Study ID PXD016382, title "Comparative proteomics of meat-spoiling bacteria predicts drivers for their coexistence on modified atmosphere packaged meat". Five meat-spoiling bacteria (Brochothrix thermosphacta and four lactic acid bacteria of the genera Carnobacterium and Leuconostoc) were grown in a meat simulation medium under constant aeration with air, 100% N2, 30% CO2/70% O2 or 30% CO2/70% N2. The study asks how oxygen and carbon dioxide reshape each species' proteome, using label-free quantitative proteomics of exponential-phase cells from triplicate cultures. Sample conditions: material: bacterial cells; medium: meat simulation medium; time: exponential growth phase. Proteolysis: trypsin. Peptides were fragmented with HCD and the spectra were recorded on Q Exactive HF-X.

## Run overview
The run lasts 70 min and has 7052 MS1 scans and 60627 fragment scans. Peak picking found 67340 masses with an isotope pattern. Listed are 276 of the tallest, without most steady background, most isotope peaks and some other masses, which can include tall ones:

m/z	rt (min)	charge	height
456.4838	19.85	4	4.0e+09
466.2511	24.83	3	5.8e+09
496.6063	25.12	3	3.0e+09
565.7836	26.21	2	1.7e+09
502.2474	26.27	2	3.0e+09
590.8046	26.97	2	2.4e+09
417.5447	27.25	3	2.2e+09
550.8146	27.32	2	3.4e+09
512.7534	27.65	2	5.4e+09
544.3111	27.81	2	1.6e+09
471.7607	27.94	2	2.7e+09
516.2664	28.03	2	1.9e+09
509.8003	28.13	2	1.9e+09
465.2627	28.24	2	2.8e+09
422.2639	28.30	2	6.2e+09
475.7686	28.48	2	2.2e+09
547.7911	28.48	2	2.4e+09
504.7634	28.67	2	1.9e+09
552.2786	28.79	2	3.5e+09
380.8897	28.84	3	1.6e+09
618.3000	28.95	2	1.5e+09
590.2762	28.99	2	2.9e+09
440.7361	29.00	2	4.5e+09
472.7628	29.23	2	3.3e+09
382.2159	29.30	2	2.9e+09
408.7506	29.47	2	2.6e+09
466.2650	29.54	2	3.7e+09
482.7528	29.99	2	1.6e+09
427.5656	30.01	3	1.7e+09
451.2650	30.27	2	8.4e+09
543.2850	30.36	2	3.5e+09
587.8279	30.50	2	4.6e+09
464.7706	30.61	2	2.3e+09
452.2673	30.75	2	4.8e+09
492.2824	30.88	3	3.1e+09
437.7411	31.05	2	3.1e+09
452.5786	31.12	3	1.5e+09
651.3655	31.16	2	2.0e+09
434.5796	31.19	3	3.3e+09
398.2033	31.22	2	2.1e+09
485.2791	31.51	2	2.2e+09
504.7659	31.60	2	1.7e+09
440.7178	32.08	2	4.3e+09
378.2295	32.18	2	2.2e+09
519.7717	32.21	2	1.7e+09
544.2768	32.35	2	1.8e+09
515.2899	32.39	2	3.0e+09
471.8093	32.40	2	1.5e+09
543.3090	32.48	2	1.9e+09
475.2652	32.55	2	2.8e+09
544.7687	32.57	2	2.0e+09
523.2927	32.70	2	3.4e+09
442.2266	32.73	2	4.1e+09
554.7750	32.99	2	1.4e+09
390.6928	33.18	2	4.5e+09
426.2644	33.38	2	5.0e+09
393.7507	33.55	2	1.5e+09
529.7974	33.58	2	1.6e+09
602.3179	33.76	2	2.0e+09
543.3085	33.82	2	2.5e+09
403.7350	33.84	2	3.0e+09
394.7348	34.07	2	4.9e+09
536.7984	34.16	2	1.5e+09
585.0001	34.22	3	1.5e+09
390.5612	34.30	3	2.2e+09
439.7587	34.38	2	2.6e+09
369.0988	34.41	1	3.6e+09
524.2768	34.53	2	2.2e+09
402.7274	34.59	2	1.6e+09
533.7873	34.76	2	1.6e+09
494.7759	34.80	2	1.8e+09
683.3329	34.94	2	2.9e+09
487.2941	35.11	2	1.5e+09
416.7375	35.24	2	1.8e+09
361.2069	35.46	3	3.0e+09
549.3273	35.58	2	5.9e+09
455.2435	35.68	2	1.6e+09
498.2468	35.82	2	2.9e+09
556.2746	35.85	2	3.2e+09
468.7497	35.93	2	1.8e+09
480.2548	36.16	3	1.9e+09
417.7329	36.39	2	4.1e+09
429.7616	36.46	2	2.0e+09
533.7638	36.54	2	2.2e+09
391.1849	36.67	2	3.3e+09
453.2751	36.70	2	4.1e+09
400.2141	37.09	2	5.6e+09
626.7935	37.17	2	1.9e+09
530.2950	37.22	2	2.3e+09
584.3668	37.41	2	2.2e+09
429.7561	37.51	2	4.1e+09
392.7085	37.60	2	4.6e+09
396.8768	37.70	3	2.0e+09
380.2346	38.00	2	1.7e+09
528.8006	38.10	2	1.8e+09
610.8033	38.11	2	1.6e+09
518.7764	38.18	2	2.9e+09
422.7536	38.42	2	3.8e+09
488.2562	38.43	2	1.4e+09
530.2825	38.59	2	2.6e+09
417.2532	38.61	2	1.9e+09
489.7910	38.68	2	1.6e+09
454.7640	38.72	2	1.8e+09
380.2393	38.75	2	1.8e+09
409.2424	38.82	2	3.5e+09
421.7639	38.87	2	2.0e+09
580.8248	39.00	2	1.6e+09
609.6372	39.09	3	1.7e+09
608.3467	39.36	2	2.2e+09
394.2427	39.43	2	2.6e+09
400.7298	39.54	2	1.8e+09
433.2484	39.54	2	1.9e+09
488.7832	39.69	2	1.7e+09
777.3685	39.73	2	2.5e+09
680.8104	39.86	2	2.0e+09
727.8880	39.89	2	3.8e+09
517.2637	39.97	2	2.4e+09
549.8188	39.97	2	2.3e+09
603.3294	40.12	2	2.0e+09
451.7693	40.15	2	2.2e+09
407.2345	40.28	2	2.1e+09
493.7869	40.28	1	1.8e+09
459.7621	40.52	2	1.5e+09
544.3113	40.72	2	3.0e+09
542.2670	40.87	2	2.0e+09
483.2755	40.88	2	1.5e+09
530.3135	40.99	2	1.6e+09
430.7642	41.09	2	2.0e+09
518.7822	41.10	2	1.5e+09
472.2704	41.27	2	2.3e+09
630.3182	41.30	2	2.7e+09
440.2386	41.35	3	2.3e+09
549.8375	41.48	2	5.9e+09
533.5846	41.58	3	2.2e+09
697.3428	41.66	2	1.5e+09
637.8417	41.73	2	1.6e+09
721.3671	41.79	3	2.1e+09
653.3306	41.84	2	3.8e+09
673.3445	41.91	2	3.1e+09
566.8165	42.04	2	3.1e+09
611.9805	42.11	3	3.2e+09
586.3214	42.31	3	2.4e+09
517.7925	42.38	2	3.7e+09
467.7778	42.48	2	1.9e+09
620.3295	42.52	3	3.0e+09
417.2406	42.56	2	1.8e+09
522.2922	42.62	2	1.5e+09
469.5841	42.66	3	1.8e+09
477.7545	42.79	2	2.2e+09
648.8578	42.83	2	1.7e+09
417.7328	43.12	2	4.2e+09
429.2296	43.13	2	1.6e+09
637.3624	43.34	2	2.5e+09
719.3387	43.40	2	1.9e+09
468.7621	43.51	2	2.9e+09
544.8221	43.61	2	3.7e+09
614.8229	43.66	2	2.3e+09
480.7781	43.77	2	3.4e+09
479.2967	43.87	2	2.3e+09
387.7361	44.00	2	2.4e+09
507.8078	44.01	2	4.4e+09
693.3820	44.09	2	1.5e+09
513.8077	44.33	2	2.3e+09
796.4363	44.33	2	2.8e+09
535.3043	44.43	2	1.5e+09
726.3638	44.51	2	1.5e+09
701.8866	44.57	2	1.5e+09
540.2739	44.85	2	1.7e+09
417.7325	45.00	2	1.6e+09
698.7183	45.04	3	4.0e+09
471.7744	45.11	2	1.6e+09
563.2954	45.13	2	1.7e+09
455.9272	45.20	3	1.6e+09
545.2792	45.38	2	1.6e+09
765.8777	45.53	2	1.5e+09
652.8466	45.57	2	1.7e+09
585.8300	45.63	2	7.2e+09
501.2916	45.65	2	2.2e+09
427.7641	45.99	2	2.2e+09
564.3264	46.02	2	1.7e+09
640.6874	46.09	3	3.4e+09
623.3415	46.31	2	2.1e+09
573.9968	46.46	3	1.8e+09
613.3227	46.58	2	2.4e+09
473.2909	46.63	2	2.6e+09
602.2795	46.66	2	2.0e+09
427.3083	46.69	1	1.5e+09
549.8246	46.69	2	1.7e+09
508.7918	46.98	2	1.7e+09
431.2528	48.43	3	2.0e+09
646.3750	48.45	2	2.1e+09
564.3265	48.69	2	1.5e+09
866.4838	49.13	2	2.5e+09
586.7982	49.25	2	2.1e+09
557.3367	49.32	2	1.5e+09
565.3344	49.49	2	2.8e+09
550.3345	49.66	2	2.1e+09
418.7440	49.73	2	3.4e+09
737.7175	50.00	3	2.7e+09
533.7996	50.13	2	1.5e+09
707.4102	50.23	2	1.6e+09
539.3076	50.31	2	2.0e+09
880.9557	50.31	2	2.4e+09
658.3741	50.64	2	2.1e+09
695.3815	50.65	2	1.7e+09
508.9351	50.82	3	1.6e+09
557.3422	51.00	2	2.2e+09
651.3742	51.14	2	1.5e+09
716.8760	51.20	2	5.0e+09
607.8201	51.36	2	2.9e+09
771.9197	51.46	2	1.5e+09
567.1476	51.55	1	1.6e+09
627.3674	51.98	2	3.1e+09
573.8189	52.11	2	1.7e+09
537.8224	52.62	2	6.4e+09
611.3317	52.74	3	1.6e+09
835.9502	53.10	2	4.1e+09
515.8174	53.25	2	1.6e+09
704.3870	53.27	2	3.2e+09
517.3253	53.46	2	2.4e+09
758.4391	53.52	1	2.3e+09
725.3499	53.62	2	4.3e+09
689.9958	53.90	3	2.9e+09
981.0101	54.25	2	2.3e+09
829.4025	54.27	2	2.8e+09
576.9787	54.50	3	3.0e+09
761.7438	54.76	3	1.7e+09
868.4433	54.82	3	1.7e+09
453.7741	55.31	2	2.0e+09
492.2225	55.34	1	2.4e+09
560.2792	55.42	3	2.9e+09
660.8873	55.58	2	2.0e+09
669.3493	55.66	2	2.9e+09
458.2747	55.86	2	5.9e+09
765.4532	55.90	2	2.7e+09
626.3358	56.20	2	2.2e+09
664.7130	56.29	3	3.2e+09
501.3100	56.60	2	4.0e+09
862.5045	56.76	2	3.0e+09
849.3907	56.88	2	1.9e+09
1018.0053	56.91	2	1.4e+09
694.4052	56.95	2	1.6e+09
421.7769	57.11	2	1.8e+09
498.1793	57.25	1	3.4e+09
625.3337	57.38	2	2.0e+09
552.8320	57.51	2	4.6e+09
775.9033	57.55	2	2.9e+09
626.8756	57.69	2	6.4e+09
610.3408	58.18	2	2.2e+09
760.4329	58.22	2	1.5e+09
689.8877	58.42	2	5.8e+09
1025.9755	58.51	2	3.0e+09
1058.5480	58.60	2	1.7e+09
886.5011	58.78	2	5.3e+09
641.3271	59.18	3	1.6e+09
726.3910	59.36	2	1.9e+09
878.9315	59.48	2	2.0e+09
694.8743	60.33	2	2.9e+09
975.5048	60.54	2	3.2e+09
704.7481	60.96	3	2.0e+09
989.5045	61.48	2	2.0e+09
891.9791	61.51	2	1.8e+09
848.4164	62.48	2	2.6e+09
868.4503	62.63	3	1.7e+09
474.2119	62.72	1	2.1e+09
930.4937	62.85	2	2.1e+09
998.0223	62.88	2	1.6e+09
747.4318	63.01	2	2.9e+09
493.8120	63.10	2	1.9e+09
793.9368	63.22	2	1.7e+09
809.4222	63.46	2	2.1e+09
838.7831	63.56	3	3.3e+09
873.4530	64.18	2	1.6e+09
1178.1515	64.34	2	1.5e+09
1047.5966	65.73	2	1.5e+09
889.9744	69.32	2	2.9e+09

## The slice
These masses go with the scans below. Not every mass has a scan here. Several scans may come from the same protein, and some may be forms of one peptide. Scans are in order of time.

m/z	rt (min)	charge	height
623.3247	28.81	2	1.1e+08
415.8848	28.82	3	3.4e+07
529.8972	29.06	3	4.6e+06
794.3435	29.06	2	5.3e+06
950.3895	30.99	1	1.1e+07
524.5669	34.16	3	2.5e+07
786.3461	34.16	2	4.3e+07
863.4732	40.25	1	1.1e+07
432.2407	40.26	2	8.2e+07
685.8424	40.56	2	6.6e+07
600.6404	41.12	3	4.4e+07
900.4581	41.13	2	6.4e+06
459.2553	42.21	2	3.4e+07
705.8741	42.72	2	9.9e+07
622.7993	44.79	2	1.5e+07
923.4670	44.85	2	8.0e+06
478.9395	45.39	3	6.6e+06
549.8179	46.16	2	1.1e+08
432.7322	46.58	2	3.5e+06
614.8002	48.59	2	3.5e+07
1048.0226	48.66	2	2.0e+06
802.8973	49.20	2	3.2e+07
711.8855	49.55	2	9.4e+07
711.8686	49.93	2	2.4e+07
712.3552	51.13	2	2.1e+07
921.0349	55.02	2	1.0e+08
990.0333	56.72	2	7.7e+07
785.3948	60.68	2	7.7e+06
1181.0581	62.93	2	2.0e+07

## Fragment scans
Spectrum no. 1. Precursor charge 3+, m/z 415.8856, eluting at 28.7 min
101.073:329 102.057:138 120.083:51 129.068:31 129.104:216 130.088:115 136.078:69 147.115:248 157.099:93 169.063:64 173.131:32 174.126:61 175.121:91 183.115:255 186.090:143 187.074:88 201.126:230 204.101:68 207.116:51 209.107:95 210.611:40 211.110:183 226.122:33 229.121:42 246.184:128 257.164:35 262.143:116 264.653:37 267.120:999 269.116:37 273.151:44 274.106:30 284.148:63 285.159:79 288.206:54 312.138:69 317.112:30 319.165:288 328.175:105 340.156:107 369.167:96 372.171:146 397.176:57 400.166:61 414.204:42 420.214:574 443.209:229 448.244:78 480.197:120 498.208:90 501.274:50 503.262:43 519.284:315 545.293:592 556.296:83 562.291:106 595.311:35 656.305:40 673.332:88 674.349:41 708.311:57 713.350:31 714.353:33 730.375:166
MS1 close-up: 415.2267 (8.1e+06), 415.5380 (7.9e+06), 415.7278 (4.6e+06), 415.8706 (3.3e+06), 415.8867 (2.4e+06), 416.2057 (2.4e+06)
Call: AHYALQNSDVK
Conf.: 0.99
Fragment assignments: Q immonium (101.073) | y1-H2O (129.104) | y1-NH3 (130.088) | Y immonium (136.078) | y1 (147.115) | b2 (209.107) | y2 (246.184) | b3 (372.171) | b4 (443.209) | y4 (448.244) | b5 (556.296) | y5 (562.291)

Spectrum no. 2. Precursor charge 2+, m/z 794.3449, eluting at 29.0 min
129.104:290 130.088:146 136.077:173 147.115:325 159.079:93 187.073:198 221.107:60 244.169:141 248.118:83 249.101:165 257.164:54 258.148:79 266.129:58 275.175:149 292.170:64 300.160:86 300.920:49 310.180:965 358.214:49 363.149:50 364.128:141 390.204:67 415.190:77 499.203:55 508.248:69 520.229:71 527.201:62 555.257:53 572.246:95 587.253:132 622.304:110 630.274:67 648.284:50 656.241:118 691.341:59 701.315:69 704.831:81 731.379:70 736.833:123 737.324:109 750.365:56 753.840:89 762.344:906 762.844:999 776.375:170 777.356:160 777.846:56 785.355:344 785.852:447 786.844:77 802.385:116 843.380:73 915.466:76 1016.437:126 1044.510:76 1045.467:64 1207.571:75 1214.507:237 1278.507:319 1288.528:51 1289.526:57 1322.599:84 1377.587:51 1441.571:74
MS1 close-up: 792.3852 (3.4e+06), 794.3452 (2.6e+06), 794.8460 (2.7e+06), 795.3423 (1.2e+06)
Call: DALDQSDRDM(ox)DYK
Conf.: 0.99
Fragment assignments: y1-H2O (129.104) | y1-NH3 (130.088) | Y immonium (136.077) | y1 (147.115) | a2 (159.079) | b2 (187.073) | y2-H2O (292.170) | b3 (300.160) | y2 (310.180) | b4 (415.190) | y4-CH4SO (508.248) | y9-CH4SO^2 (555.257) | y4 (572.246) | y9^2 (587.253) | b6 (630.274) | y11^2 (701.315) | y12-CH4SO^2 (704.831) | y12^2 (736.833) | parent-CH4SO^2 (762.344) | parent-CH4SO^2 iso1 (762.844) | y6 (843.380) | b9 (1016.437) | b11-CH4SO (1214.507) | b11 (1278.507) | y10 (1288.528) | y10 iso1 (1289.526) | b12 (1441.571)
Probable co-eluting peptide: QHDYEINTNDNPK/2 at m/z 794.37, with y2 (244.169) | b2 (266.129) | y3 (358.214) | y8 (915.466) | y9 (1044.510) | y10 (1207.571) | y11 (1322.599)

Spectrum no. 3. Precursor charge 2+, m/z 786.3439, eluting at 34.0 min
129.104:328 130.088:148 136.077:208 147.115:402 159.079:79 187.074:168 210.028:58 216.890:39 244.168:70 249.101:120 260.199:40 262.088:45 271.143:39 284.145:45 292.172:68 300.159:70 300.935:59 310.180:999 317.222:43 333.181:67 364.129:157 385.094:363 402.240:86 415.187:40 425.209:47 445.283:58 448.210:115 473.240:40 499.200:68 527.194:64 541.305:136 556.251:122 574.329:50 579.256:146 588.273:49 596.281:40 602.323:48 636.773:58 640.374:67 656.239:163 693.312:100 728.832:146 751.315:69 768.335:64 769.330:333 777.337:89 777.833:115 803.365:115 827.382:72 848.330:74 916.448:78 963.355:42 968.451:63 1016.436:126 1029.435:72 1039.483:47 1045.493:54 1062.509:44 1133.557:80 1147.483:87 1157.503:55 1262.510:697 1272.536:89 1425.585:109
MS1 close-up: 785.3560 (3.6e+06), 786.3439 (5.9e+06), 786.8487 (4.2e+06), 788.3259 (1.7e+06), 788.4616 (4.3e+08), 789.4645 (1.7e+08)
Relative to scan 2, the neutral mass is about 16.00 Da lighter. Shared peaks include that scan's b2, b3, b4, b9, y1 and y2. Shifted by that mass, divided by the ion's charge: scan 2's b11 to 1262.510, b12 to 1425.585, y4 to 556.251, y6 to 827.382, y9^2 to 579.256.
Call: DALDQSDRDMDYK
Conf.: 0.99
Fragment assignments: y1-H2O (129.104) | y1-NH3 (130.088) | Y immonium (136.077) | y1 (147.115) | a2 (159.079) | b2 (187.074) | y2-H2O (292.172) | b3 (300.159) | y2 (310.180) | b4 (415.187) | y3 (425.209) | y4 (556.251) | y9^2 (579.256) | y10^2 (636.773) | y11^2 (693.312) | y12^2 (728.832) | parent-H2O^2 (777.337) | parent-NH3^2 (777.833) | y6 (827.382) | b9 (1016.436) | y8 (1029.435) | b10 (1147.483) | y9 (1157.503) | b11 (1262.510) | y10 (1272.536) | b12 (1425.585)

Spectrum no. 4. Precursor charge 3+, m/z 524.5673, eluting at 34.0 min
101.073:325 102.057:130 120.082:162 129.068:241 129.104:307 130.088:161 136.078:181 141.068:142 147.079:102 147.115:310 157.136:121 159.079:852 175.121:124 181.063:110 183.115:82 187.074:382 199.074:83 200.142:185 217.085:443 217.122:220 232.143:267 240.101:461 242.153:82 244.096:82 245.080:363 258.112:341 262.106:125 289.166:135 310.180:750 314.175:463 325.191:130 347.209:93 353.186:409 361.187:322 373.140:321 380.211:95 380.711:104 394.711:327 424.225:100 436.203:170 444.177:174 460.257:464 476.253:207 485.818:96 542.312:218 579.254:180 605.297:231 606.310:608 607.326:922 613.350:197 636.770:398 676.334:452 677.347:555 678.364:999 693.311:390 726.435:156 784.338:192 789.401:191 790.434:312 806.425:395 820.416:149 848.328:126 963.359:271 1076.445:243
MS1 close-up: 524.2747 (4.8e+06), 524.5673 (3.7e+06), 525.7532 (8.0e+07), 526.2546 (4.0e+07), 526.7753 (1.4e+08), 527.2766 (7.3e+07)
The same neutral mass as scan 3, at another charge and at about the same time. Shared peaks include that scan's b2, y1, y2, y9^2, y10^2 and y11^2.
Call: DALDQSDRDMDYK
Conf.: 0.90
Fragment assignments: Q immonium (101.073) | y1-H2O (129.104) | y1-NH3 (130.088) | Y immonium (136.078) | y2-NH3^2 (147.079) | y1 (147.115) | a2 (159.079) | b2 (187.074) | y2 (310.180) | y9^2 (579.254) | y10^2 (636.770) | y11^2 (693.311)
Probable co-eluting peptide: EQLAGLM(ox)GGR/2 at m/z 524.27, with y1 (175.121) | y2 (232.143) | b2 (258.112) | y3 (289.166) | y4 (436.203) | y6 (606.310) | y7 (677.347) | y8 (790.434)

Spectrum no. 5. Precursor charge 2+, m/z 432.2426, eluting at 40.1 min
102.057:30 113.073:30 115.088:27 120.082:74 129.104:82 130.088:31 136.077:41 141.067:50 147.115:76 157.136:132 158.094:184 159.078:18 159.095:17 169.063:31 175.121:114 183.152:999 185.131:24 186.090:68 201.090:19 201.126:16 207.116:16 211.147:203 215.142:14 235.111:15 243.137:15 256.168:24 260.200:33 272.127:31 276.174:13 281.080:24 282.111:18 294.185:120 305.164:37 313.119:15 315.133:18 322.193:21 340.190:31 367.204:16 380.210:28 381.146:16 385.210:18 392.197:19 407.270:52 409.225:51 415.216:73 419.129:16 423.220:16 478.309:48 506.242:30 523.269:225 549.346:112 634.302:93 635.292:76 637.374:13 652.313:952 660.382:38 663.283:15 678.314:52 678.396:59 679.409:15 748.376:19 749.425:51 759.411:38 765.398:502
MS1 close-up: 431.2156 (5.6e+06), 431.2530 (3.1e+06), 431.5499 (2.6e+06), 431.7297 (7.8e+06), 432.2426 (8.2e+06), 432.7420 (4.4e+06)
Call: NAEAALFK
Conf.: 0.99
Fragment assignments: E immonium (102.057) | F immonium (120.082) | y1-H2O (129.104) | y1-NH3 (130.088) | y1 (147.115) | a2 (158.094) | b2-NH3 (169.063) | b2 (186.090) | y2-H2O (276.174) | y2 (294.185) | b3 (315.133) | y3 (407.270) | y4 (478.309) | y5 (549.346) | y6-H2O (660.382) | y6 (678.396) | y7 (749.425)

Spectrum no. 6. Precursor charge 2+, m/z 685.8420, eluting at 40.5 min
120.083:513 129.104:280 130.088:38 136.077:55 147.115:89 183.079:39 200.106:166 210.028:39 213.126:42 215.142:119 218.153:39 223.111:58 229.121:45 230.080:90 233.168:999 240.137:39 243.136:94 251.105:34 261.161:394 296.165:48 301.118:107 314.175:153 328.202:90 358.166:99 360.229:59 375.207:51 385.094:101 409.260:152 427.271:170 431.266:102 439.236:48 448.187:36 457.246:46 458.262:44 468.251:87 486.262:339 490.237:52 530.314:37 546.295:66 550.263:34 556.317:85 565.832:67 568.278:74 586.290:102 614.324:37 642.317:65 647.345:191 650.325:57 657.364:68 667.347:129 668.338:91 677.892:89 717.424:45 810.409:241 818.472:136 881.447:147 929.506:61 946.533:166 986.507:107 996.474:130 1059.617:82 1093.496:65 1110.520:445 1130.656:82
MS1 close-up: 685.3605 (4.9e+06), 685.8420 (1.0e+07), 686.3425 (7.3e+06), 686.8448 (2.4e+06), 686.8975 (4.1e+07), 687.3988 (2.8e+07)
Call: FINDAYTDAVNK
Conf.: 0.99
Fragment assignments: F immonium (120.083) | y1-H2O (129.104) | y1-NH3 (130.088) | Y immonium (136.077) | y1 (147.115) | internal ND (230.080) | a2 (233.168) | b2 (261.161) | internal NDA (301.118) | y3 (360.229) | b3 (375.207) | y4 (431.266) | b4 (490.237) | y5 (546.295) | y6 (647.345) | y7 (810.409) | y8 (881.447) | y9 (996.474) | b10-NH3 (1093.496) | b10 (1110.520)

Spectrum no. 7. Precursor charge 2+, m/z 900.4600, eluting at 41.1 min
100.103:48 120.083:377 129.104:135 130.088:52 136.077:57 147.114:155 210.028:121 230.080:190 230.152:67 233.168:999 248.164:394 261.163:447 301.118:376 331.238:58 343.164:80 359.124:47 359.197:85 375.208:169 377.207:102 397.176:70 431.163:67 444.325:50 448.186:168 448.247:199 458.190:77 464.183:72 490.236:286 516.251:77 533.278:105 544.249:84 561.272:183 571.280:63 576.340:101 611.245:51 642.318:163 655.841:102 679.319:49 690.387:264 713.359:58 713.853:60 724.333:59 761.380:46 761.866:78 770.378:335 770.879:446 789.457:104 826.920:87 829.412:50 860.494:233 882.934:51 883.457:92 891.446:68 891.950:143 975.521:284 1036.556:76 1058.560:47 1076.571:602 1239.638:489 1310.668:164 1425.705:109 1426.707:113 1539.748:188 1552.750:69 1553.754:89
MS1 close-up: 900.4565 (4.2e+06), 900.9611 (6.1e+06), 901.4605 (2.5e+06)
Relative to scan 6, this peptide measures about 429.24 Da heavier. The peaks in common include that scan's b2, b3, b4 and y1. Shifted by that mass: that scan's y3 to 789.457 (y7 here), y4 to 860.494 (y8 here), y5 to 975.521 (y9 here), y6 to 1076.571 (y10 here), y7 to 1239.638 (y11 here).
Call: FINDAYTDAVNKAETK
Conf.: 0.99
Fragment assignments: F immonium (120.083) | y1-H2O (129.104) | y1-NH3 (130.088) | Y immonium (136.077) | y1 (147.114) | internal ND (230.080) | y2-H2O (230.152) | a2 (233.168) | y2 (248.164) | b2 (261.163) | internal NDA (301.118) | internal IND (343.164) | y3-H2O (359.197) | b3 (375.208) | y3 (377.207) | y4 (448.247) | internal NDAY (464.183) | b4 (490.236) | a5 (533.278) | b5-NH3 (544.249) | b5 (561.272) | y5 (576.340) | y12^2 (655.841) | y6 (690.387) | y13^2 (713.359) | b6 (724.333) | y14-H2O^2 (761.380) | y14-NH3^2 (761.866) | y14^2 (770.378) | y14^2 iso1 (770.879) | y7 (789.457) | y15^2 (826.920) | y8 (860.494) | parent-H2O^2 (891.446) | parent-NH3^2 (891.950) | y9 (975.521) | y10-H2O (1058.560) | y10 (1076.571) | y11 (1239.638) | y12 (1310.668) | y13 (1425.705) | y13 iso1 (1426.707) | y14 (1539.748) | b14 (1552.750) | b14 iso1 (1553.754)

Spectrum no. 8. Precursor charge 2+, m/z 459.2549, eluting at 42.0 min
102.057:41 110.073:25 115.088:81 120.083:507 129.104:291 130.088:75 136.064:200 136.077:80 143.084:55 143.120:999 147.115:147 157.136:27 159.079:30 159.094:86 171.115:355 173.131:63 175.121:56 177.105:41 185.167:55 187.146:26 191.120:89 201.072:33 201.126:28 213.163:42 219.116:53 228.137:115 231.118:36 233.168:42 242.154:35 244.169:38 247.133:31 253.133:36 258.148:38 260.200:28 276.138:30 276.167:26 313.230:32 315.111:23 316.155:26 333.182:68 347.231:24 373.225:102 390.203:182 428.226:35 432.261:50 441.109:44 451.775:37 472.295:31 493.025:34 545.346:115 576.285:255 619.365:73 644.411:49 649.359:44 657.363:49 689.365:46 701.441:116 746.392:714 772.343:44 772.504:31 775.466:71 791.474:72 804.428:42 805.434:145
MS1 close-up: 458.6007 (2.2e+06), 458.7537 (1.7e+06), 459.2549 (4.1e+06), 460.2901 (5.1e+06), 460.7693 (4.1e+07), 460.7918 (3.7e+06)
Call: AVGLWGGEK isolated at M+1
Conf.: 0.99
Fragment assignments: E immonium (102.057) | y1-H2O (129.104) | y1-NH3 (130.088) | a2 (143.120) | y1 (147.115) | W immonium (159.094) | b2 (171.115) | b3 (228.137) | y2-H2O (258.148) | y3-NH3 (316.155) | y3 (333.182) | y4 (390.203) | y5 (576.285) | y6 (689.365) | y7 (746.392)

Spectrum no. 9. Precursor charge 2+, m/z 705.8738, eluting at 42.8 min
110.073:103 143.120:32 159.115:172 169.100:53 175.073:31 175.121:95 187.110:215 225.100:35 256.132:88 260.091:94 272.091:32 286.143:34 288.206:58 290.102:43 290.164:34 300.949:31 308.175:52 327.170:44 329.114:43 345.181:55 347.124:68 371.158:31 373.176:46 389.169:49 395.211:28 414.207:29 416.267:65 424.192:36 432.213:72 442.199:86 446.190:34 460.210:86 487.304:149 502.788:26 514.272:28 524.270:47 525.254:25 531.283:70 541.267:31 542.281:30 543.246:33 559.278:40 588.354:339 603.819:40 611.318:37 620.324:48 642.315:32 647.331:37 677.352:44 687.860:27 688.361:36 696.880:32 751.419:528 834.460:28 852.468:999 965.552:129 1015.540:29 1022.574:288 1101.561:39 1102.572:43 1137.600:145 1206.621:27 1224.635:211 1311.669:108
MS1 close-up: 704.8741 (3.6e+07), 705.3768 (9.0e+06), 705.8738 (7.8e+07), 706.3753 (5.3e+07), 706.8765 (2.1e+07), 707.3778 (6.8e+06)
Call: VSSDGLTYTAQLR
Conf.: 0.99
Fragment assignments: a2 (159.115) | b2-H2O (169.100) | internal SS (175.073) | y1 (175.121) | b2 (187.110) | b3-H2O (256.132) | internal SDG (260.091) | internal SSD-H2O (272.091) | internal DGL (286.143) | y2 (288.206) | internal SSD (290.102) | internal SSDG (347.124) | b4-H2O (371.158) | internal SDGL (373.176) | b4 (389.169) | y3 (416.267) | b5 (446.190) | y4 (487.304) | y9-H2O^2 (502.788) | a6 (531.283) | b6-H2O (541.267) | b6 (559.278) | y5 (588.354) | y11-H2O^2 (603.819) | b7-H2O (642.315) | y12-H2O^2 (647.331) | y6 (751.419) | y7-H2O (834.460) | y7 (852.468) | y8 (965.552) | y9 (1022.574) | y10 (1137.600) | y11-H2O (1206.621) | y11 (1224.635) | y12 (1311.669)

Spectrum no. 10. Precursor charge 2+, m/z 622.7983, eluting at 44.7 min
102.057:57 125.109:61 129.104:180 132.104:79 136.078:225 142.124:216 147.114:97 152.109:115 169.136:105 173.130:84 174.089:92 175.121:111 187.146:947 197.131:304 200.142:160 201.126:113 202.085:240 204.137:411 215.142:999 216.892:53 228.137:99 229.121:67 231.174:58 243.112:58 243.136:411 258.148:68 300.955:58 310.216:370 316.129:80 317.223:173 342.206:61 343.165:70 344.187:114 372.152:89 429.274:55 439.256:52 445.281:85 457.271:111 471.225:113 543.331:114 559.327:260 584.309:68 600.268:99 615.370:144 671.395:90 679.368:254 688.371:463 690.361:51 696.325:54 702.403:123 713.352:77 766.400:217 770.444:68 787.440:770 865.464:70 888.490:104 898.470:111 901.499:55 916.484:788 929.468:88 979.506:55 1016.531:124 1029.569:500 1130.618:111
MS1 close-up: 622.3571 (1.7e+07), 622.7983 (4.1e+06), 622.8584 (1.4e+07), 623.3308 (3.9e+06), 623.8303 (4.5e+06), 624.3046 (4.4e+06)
Call: NSNYSPLM(ox)FR
Conf.: 0.90
Fragment assignments: Y immonium (136.078) | a2 (174.089) | y1 (175.121) | b2 (202.085) | b3 (316.129) | y5-CH4SO (615.370) | y5 (679.368) | y6-CH4SO (702.403) | y6 (766.400) | y7-CH4SO (865.464) | y7 (929.468) | y8-CH4SO (979.506)
Probable co-eluting peptide: LTIEVENQIGK/2 at m/z 622.36, with y1 (147.114) | y2 (204.137) | b2 (215.142) | y3 (317.223) | y4 (445.281) | b4 (457.271) | y5 (559.327) | y6 (688.371) | y7 (787.440) | y8 (916.484) | y9 (1029.569) | y10 (1130.618)

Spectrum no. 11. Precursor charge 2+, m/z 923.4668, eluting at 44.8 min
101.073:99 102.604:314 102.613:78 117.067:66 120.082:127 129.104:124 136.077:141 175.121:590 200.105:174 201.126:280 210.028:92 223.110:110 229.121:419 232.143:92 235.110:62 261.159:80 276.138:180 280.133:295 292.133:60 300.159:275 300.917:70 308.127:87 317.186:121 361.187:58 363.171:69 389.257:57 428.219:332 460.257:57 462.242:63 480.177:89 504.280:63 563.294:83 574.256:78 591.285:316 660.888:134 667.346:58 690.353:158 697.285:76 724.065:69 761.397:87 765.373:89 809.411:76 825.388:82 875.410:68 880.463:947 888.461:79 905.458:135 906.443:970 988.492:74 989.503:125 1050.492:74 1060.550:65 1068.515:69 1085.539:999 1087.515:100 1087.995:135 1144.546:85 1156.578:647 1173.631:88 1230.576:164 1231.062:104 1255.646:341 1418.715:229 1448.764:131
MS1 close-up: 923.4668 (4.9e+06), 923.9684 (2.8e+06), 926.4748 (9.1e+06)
Call: DLAQYVAPGYTYDKNK
Conf.: 0.99
Fragment assignments: Q immonium (101.073) | y1-H2O (129.104) | Y immonium (136.077) | internal AQ (200.105) | a2 (201.126) | b2 (229.121) | y2 (261.159) | internal QY (292.133) | b3 (300.159) | internal AQY (363.171) | y3 (389.257) | b4 (428.219) | internal AQYV (462.242) | y4 (504.280) | a5 (563.294) | b5-NH3 (574.256) | b5 (591.285) | y5 (667.346) | b6 (690.353) | b7 (761.397) | y13-NH3^2 (765.373) | y14^2 (809.411) | y8 (988.492) | y9-NH3 (1068.515) | y9 (1085.539) | y10 (1156.578) | y11 (1255.646) | y12 (1418.715)

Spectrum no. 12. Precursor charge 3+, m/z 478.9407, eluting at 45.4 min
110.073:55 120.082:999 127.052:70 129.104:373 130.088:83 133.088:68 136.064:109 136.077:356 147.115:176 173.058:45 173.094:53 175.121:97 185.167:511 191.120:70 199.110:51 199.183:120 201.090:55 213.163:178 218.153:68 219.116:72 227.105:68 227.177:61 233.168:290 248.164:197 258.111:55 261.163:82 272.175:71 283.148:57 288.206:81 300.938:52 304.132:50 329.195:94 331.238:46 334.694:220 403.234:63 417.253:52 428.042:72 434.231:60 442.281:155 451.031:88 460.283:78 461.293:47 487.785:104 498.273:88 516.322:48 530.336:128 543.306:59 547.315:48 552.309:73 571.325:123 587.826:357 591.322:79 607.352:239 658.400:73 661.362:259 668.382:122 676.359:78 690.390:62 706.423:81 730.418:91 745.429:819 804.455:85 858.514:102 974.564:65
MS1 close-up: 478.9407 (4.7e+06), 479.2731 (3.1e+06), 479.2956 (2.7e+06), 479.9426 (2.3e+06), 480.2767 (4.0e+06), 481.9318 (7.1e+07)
Call: LFAEGLKEIGETK
Conf.: 0.99
Fragment assignments: F immonium (120.082) | y1-H2O (129.104) | y1-NH3 (130.088) | y1 (147.115) | a2 (233.168) | y2 (248.164) | internal AEG (258.111) | b2 (261.163) | y4 (434.231) | y9^2 (487.785) | y10-H2O^2 (543.306) | y5 (547.315) | y10^2 (552.309) | y11^2 (587.826) | y12^2 (661.362) | y6 (676.359) | y7 (804.455) | y9 (974.564)
Probable co-eluting peptide: VLSQLELR/2 at m/z 479.30, with y1 (175.121) | b2 (213.163) | y2 (288.206) | y3 (417.253) | y4 (530.336) | y5 (658.400) | y6 (745.429) | y7 (858.514)

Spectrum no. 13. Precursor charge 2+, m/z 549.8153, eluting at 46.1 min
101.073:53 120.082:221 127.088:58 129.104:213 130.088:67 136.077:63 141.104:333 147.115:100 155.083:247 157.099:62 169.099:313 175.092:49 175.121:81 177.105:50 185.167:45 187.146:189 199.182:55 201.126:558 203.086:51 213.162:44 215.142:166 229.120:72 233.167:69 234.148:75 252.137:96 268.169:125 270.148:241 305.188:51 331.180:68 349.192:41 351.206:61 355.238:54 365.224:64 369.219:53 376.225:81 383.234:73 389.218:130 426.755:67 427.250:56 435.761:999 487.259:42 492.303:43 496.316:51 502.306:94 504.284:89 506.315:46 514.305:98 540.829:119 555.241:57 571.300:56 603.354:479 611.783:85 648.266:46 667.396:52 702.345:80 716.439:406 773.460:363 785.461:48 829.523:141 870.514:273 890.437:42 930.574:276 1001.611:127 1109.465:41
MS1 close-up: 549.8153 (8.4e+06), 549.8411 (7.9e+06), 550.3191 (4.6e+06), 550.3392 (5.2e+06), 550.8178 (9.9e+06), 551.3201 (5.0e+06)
Call: DLPGLTINQK
Conf.: 0.90
Fragment assignments: Q immonium (101.073) | internal PG-CO (127.088) | y1-H2O (129.104) | y1-NH3 (130.088) | y1 (147.115) | internal PG (155.083) | internal LT-CO (187.146) | a2 (201.126) | internal LT (215.142) | b2 (229.120) | internal LPG (268.169) | internal PGLT (369.219) | y3 (389.218) | y8-H2O^2 (426.755) | y8-NH3^2 (427.250) | y8^2 (435.761) | y9^2 (492.303) | y4 (502.306) | y5 (603.354) | y6 (716.439) | y7 (773.460) | y8 (870.514)

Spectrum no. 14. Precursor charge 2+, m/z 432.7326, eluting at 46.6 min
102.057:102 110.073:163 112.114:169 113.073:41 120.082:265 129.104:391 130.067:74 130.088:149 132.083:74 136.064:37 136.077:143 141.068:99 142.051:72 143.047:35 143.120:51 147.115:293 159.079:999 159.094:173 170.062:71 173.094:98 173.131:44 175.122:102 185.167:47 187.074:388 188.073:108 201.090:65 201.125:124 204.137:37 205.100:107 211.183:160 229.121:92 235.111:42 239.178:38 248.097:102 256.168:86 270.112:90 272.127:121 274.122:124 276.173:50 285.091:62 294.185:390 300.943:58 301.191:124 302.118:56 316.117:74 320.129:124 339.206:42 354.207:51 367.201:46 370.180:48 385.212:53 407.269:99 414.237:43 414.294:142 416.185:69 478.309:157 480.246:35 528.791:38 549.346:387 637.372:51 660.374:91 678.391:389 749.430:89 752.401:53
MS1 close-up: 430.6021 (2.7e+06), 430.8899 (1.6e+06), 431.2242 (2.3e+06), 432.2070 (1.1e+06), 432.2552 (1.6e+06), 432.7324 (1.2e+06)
Compared with scan 5, the neutral mass is about 0.98 Da heavier. Recurring here: that scan's y1, y2, y3, y4, y5, y6 and y7. Moved by the same mass: scan 5's b2 to 187.074, b3 to 316.117.
Call: N(deam)AEAALFK
Conf.: 0.99
Fragment assignments: E immonium (102.057) | F immonium (120.082) | y1-H2O (129.104) | y1-NH3 (130.088) | y1 (147.115) | a2 (159.079) | internal AE-CO (173.094) | b2 (187.074) | internal AE (201.090) | internal AAL (256.168) | internal AEA (272.127) | y2-H2O (276.173) | y2 (294.185) | b3 (316.117) | internal EAAL (385.212) | y3 (407.269) | y4 (478.309) | y5 (549.346) | y6-H2O (660.374) | y6 (678.391) | y7 (749.430)

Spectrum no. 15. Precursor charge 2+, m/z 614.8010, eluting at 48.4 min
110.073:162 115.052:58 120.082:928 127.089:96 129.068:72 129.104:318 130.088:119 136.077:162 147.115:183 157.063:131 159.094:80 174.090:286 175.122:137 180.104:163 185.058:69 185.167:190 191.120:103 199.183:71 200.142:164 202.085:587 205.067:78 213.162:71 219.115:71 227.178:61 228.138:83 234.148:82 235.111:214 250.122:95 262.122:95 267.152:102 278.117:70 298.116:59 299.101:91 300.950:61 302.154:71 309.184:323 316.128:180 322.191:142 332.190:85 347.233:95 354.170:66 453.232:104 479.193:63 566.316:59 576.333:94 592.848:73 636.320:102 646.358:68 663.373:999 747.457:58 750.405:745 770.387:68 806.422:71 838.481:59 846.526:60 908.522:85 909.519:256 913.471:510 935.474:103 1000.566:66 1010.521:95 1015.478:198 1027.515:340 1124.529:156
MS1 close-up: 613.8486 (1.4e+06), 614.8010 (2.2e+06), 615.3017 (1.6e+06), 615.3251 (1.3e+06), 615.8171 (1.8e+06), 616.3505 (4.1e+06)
Compared with scan 10, this peptide measures about 15.99 Da lighter. Shared peaks include that scan's b2, b3 and y1. Shifted by that mass: scan 10's y5 to 663.373, y6 to 750.405, y7 to 913.471.
Call: NSNYSPLMFR
Conf.: 0.99
Fragment assignments: F immonium (120.082) | Y immonium (136.077) | a2 (174.090) | y1 (175.122) | b2-NH3 (185.058) | b2 (202.085) | internal NY-CO (250.122) | internal NY (278.117) | b3-H2O (298.116) | b3-NH3 (299.101) | b3 (316.128) | y2 (322.191) | y5^2 (332.190) | y3 (453.232) | b4 (479.193) | y4 (566.316) | y5 (663.373) | y6 (750.405) | y7 (913.471) | y8 (1027.515)

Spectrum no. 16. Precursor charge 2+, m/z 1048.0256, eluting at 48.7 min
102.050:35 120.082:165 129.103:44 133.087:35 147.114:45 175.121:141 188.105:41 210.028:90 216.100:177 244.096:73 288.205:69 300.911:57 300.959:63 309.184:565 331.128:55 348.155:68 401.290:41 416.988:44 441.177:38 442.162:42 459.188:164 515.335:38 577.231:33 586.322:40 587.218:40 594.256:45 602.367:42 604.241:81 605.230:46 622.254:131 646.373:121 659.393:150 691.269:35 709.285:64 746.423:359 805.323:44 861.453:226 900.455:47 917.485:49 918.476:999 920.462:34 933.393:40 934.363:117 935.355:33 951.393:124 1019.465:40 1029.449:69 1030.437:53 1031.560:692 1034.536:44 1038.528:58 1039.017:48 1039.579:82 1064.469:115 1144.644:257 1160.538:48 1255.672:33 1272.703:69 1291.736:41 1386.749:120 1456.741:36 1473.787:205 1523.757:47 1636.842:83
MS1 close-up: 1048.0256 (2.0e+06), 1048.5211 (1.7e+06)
Call: NTDQYSNQIIGN(deam)SGSNLLR
Conf.: 0.99
Fragment assignments: y1 (175.121) | a2 (188.105) | b2 (216.100) | internal DQ (244.096) | y2 (288.205) | b3 (331.128) | y3 (401.290) | b4-H2O (441.177) | b4-NH3 (442.162) | b4 (459.188) | y4 (515.335) | a5 (594.256) | y5 (602.367) | b5-H2O (604.241) | b5-NH3 (605.230) | b5 (622.254) | y6 (659.393) | b6-H2O (691.269) | b6 (709.285) | y7 (746.423) | b7-H2O (805.323) | y8 (861.453) | y9-H2O (900.455) | y9 (918.476) | b8-NH3 (934.363) | b8 (951.393) | y10 (1031.560) | parent-H2O^2 (1039.017) | b9 (1064.469) | y11 (1144.644) | b10-NH3 (1160.538) | y12-NH3 (1255.672) | y12 (1272.703) | y13 (1386.749) | y14-NH3 (1456.741) | y14 (1473.787) | y15 (1636.842)

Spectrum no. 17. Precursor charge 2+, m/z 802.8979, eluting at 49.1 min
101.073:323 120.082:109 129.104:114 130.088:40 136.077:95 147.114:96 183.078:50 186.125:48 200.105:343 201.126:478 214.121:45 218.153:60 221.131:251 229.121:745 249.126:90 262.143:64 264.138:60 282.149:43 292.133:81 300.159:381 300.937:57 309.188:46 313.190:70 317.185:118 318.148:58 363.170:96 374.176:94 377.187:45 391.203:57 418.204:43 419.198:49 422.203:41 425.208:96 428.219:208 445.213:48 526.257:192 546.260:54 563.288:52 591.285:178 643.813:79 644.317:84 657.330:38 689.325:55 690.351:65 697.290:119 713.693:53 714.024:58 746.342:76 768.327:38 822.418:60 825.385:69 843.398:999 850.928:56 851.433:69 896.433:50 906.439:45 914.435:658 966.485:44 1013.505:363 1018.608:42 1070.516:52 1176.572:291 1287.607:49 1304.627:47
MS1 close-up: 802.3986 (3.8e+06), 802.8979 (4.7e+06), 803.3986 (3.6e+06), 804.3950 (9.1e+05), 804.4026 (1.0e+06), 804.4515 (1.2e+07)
Call: DLAQYVAPGYTYDK isolated at M+1
Conf.: 0.99
Fragment assignments: Q immonium (101.073) | y1-H2O (129.104) | y1-NH3 (130.088) | Y immonium (136.077) | y1 (147.114) | internal AQ (200.105) | a2 (201.126) | b2 (229.121) | y2 (262.143) | internal QY-CO (264.138) | b3-H2O (282.149) | internal QY (292.133) | b3 (300.159) | internal LAQ (313.190) | internal PGY (318.148) | internal AQY (363.170) | internal QYV (391.203) | internal PGYT (419.198) | y7^2 (422.203) | y3 (425.208) | b4 (428.219) | y4 (526.257) | a5 (563.288) | b5 (591.285) | y11-H2O^2 (643.813) | y11-H2O^2 iso1 (644.317) | y5 (689.325) | b6 (690.351) | internal PGYTYD (697.290) | y6 (746.342) | y7-H2O (825.385) | y7 (843.398) | y8-H2O (896.433) | y8 (914.435) | y9 (1013.505) | y10 (1176.572) | y11-NH3 (1287.607) | y11 (1304.627)

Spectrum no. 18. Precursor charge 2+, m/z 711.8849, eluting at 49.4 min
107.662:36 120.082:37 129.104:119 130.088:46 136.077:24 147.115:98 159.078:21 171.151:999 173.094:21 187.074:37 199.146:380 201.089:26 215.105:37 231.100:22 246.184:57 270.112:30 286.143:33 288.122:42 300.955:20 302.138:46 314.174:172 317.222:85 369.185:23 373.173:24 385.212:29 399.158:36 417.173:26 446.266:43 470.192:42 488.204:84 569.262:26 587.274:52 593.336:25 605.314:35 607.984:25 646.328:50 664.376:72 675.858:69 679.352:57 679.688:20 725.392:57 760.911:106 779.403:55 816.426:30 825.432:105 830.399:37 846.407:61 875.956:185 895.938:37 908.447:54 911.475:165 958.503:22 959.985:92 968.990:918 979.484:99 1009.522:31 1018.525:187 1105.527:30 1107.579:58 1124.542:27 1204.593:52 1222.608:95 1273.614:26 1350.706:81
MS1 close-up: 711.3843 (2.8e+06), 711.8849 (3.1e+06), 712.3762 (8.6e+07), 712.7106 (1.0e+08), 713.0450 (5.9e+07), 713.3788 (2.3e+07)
Call: VVVDYLQGSWQK isolated at M+1
Conf.: 0.60
Fragment assignments: y1-H2O (129.104) | y1-NH3 (130.088) | Y immonium (136.077) | y1 (147.115) | a2 (171.151) | b2 (199.146) | internal VVD (314.174) | y5 (605.314) | y8 (1009.522) | y9 (1124.542)

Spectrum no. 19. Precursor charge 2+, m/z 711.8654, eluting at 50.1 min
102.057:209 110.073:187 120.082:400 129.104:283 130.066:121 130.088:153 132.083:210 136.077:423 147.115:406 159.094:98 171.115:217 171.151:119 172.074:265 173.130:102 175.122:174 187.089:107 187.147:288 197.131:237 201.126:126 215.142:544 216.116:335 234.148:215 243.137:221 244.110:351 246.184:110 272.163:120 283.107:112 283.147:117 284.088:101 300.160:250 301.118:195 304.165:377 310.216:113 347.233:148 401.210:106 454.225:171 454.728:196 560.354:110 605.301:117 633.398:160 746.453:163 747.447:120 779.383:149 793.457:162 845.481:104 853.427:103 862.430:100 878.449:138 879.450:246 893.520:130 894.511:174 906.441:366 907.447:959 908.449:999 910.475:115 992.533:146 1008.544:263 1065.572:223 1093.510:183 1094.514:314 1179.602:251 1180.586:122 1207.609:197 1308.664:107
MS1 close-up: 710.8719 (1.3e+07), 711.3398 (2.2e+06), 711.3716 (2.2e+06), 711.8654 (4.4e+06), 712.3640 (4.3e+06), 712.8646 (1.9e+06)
Call: GWNGTNGTFELVK
Conf.: 0.98
Fragment assignments: E immonium (102.057) | F immonium (120.082) | y1-H2O (129.104) | y1-NH3 (130.088) | y1 (147.115) | W immonium (159.094) | a2 (216.116) | b2 (244.110) | y2 (246.184) | y7 (793.457) | y9 (1008.544) | y10 (1065.572) | y11 (1179.602)

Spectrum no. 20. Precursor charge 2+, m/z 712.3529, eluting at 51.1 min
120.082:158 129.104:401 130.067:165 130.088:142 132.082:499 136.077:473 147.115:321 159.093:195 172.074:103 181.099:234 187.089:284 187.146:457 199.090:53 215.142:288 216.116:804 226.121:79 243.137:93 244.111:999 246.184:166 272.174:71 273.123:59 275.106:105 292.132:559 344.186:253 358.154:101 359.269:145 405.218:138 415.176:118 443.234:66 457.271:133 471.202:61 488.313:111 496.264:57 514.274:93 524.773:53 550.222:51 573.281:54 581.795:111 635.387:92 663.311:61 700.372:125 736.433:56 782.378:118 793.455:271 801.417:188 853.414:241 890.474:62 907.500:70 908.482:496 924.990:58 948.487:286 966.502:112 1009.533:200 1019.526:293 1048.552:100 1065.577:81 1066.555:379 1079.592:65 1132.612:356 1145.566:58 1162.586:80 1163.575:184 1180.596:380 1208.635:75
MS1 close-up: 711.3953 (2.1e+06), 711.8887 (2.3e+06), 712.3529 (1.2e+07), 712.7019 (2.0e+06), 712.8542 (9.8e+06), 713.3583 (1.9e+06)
Compared with scan 19, this peptide measures about 0.97 Da heavier. Recurring here: that scan's b2, y1, y2 and y7. Moved by the same mass: that scan's y9 to 1009.533, y10 to 1066.555, y11 to 1180.596.
Call: GWNGTN(deam)GTFELVK
Conf.: 0.98
Fragment assignments: F immonium (120.082) | y1-H2O (129.104) | y1-NH3 (130.088) | y1 (147.115) | W immonium (159.093) | internal NG (172.074) | internal EL-CO (215.142) | a2 (216.116) | internal EL (243.137) | b2 (244.111) | y2 (246.184) | internal NGT (273.123) | b3 (358.154) | y3 (359.269) | b4 (415.176) | y4 (488.313) | y9-H2O^2 (496.264) | y10-H2O^2 (524.773) | y11-H2O^2 (581.795) | y5 (635.387) | y6 (736.433) | y7 (793.455) | y8-H2O (890.474) | y8 (908.482) | y9 (1009.533) | y10-H2O (1048.552) | y10 (1066.555) | y11-H2O (1162.586) | y11-NH3 (1163.575) | y11 (1180.596)

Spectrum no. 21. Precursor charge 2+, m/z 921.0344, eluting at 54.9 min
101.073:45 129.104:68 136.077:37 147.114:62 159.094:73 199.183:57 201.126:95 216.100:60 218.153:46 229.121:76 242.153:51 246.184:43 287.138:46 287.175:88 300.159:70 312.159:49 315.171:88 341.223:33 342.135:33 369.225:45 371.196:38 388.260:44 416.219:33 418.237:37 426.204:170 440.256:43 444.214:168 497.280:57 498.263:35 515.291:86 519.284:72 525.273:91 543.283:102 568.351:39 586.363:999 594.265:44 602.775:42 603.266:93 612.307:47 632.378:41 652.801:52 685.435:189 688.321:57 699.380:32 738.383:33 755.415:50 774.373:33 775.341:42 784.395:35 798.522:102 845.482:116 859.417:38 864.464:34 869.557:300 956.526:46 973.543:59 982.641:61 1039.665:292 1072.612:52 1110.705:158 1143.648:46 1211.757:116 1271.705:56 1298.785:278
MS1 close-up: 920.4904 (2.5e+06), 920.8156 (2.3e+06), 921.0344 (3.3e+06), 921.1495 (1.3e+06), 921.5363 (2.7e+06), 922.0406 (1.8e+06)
Call: EVTGGVSTAGIALVPTGLAK
Conf.: 0.99
Fragment assignments: y1-H2O (129.104) | y1 (147.114) | a2 (201.126) | internal TGG (216.100) | y2 (218.153) | b2 (229.121) | internal AGI (242.153) | b3-H2O (312.159) | internal VTGG (315.171) | y4 (388.260) | a5 (416.219) | b5-H2O (426.204) | internal PTGLA (440.256) | b5 (444.214) | a6 (515.291) | b6-H2O (525.273) | b6 (543.283) | y6-H2O (568.351) | y6 (586.363) | b7-H2O (612.307) | y7 (685.435) | b9-H2O (784.395) | y8 (798.522) | b10 (859.417) | y9 (869.557) | y10 (982.641) | y11 (1039.665) | y12 (1110.705) | y13 (1211.757) | y14 (1298.785)

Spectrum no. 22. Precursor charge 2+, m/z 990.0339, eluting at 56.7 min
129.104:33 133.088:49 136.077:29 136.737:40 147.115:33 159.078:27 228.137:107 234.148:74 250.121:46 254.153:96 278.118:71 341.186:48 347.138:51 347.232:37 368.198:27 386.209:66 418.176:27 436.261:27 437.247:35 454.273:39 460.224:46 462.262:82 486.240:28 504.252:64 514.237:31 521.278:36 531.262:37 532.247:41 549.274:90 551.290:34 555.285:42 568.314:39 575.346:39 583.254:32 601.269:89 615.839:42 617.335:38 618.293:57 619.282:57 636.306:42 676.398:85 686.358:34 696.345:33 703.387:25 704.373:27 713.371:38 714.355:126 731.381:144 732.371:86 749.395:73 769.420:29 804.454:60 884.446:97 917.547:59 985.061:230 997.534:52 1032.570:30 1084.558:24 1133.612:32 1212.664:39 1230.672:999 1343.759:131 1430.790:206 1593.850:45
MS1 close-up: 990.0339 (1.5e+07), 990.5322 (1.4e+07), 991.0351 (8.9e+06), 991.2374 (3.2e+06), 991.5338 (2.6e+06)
Call: GTLNYSLPTDIQTLDISK
Conf.: 0.99
Fragment assignments: y1-H2O (129.104) | Y immonium (136.077) | y1 (147.115) | b2 (159.078) | internal LN (228.137) | y2 (234.148) | internal NY-CO (250.121) | b3-H2O (254.153) | internal NY (278.118) | y3 (347.232) | b4-H2O (368.198) | b4 (386.209) | y4 (462.262) | a5 (521.278) | b5-H2O (531.262) | b5-NH3 (532.247) | b5 (549.274) | internal PTDIQ (555.285) | y5 (575.346) | y11^2 (615.839) | b6-H2O (618.293) | b6-NH3 (619.282) | b6 (636.306) | y6 (676.398) | b7-H2O (731.381) | b7-NH3 (732.371) | b7 (749.395) | y7 (804.454) | y8 (917.547) | y9 (1032.570) | y10 (1133.612) | y11-H2O (1212.664) | y11 (1230.672) | y12 (1343.759) | y13 (1430.790) | y14 (1593.850)

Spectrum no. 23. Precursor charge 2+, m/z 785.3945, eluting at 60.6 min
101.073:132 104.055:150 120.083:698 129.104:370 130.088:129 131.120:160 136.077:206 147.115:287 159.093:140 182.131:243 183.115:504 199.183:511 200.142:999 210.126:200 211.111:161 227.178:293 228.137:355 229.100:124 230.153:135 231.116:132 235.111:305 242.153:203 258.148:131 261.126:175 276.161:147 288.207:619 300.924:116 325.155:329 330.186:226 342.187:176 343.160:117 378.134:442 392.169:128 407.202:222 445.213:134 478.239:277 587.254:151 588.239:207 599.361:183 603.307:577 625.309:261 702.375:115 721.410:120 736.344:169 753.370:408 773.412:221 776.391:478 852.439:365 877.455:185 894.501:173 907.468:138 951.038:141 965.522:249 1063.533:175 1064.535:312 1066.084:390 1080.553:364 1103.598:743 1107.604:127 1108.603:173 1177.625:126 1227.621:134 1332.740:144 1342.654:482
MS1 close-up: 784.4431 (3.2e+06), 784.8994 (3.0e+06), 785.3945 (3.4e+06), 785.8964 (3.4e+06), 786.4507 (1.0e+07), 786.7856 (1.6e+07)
Call: unknown

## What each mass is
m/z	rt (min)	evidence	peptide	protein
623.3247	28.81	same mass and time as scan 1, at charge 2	AHYALQNSDVK	Peptide ABC transporter substrate-binding protein (A0ABS7V110)
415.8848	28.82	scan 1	AHYALQNSDVK	Peptide ABC transporter substrate-binding protein (A0ABS7V110)
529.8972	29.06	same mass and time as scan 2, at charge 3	DALDQSDRDM(ox)DYK	Peptide ABC transporter substrate-binding protein (A0ABS7V110)
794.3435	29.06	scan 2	DALDQSDRDM(ox)DYK	Peptide ABC transporter substrate-binding protein (A0ABS7V110)
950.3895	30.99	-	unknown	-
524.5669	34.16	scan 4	DALDQSDRDMDYK	Peptide ABC transporter substrate-binding protein (A0ABS7V110)
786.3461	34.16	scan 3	DALDQSDRDMDYK	Peptide ABC transporter substrate-binding protein (A0ABS7V110)
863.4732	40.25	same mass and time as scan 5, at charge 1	NAEAALFK	Peptide ABC transporter substrate-binding protein (A0ABS7V110)
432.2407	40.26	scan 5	NAEAALFK	Peptide ABC transporter substrate-binding protein (A0ABS7V110)
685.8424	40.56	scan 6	FINDAYTDAVNK	Peptide ABC transporter substrate-binding protein (A0ABS7V110)
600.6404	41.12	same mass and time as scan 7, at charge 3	FINDAYTDAVNKAETK	Peptide ABC transporter substrate-binding protein (A0ABS7V110)
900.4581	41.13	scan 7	FINDAYTDAVNKAETK	Peptide ABC transporter substrate-binding protein (A0ABS7V110)
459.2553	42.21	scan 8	AVGLWGGEK isolated at M+1	Peptide ABC transporter substrate-binding protein (A0ABS7V110)
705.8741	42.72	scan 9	VSSDGLTYTAQLR	Peptide ABC transporter substrate-binding protein (A0ABS7V110)
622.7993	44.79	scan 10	NSNYSPLM(ox)FR	Peptide ABC transporter substrate-binding protein (A0ABS7V110)
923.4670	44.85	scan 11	DLAQYVAPGYTYDKNK	Peptide ABC transporter substrate-binding protein (A0ABS7V110)
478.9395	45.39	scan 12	LFAEGLKEIGETK	Peptide ABC transporter substrate-binding protein (A0ABS7V110)
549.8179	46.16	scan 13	DLPGLTINQK	Peptide ABC transporter substrate-binding protein (A0ABS7V110)
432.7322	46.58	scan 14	N(deam)AEAALFK	Peptide ABC transporter substrate-binding protein (A0ABS7V110)
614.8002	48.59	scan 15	NSNYSPLMFR	Peptide ABC transporter substrate-binding protein (A0ABS7V110)
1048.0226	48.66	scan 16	NTDQYSNQIIGN(deam)SGSNLLR	Peptide ABC transporter substrate-binding protein (A0ABS7V110)
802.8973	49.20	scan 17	DLAQYVAPGYTYDK isolated at M+1	Peptide ABC transporter substrate-binding protein (A0ABS7V110)
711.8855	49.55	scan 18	VVVDYLQGSWQK isolated at M+1 (uncertain)	Peptide ABC transporter substrate-binding protein (A0ABS7V110), if the peptide is right
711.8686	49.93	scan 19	GWNGTNGTFELVK	Peptide ABC transporter substrate-binding protein (A0ABS7V110)
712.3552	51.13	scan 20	GWNGTN(deam)GTFELVK	Peptide ABC transporter substrate-binding protein (A0ABS7V110)
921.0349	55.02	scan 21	EVTGGVSTAGIALVPTGLAK	Peptide ABC transporter substrate-binding protein (A0ABS7V110)
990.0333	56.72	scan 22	GTLNYSLPTDIQTLDISK	Peptide ABC transporter substrate-binding protein (A0ABS7V110)
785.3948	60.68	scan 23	unknown	-
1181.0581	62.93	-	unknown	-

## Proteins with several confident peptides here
- Scans 1, 2, 3, 4, 5, 6, 7, 8, 9, 10, 11, 12, 13, 14, 15, 16, 17, 19, 20, 21 and 22: 16 peptides of Peptide ABC transporter substrate-binding protein (KIJ07_01285, A0ABS7V110). These scans cover residues 23-31, 36-72, 89-101, 217-229, 327-346, 352-367, 371-383, 411-420 and 468-525 of its 544 residues. Scan 18 may belong here too.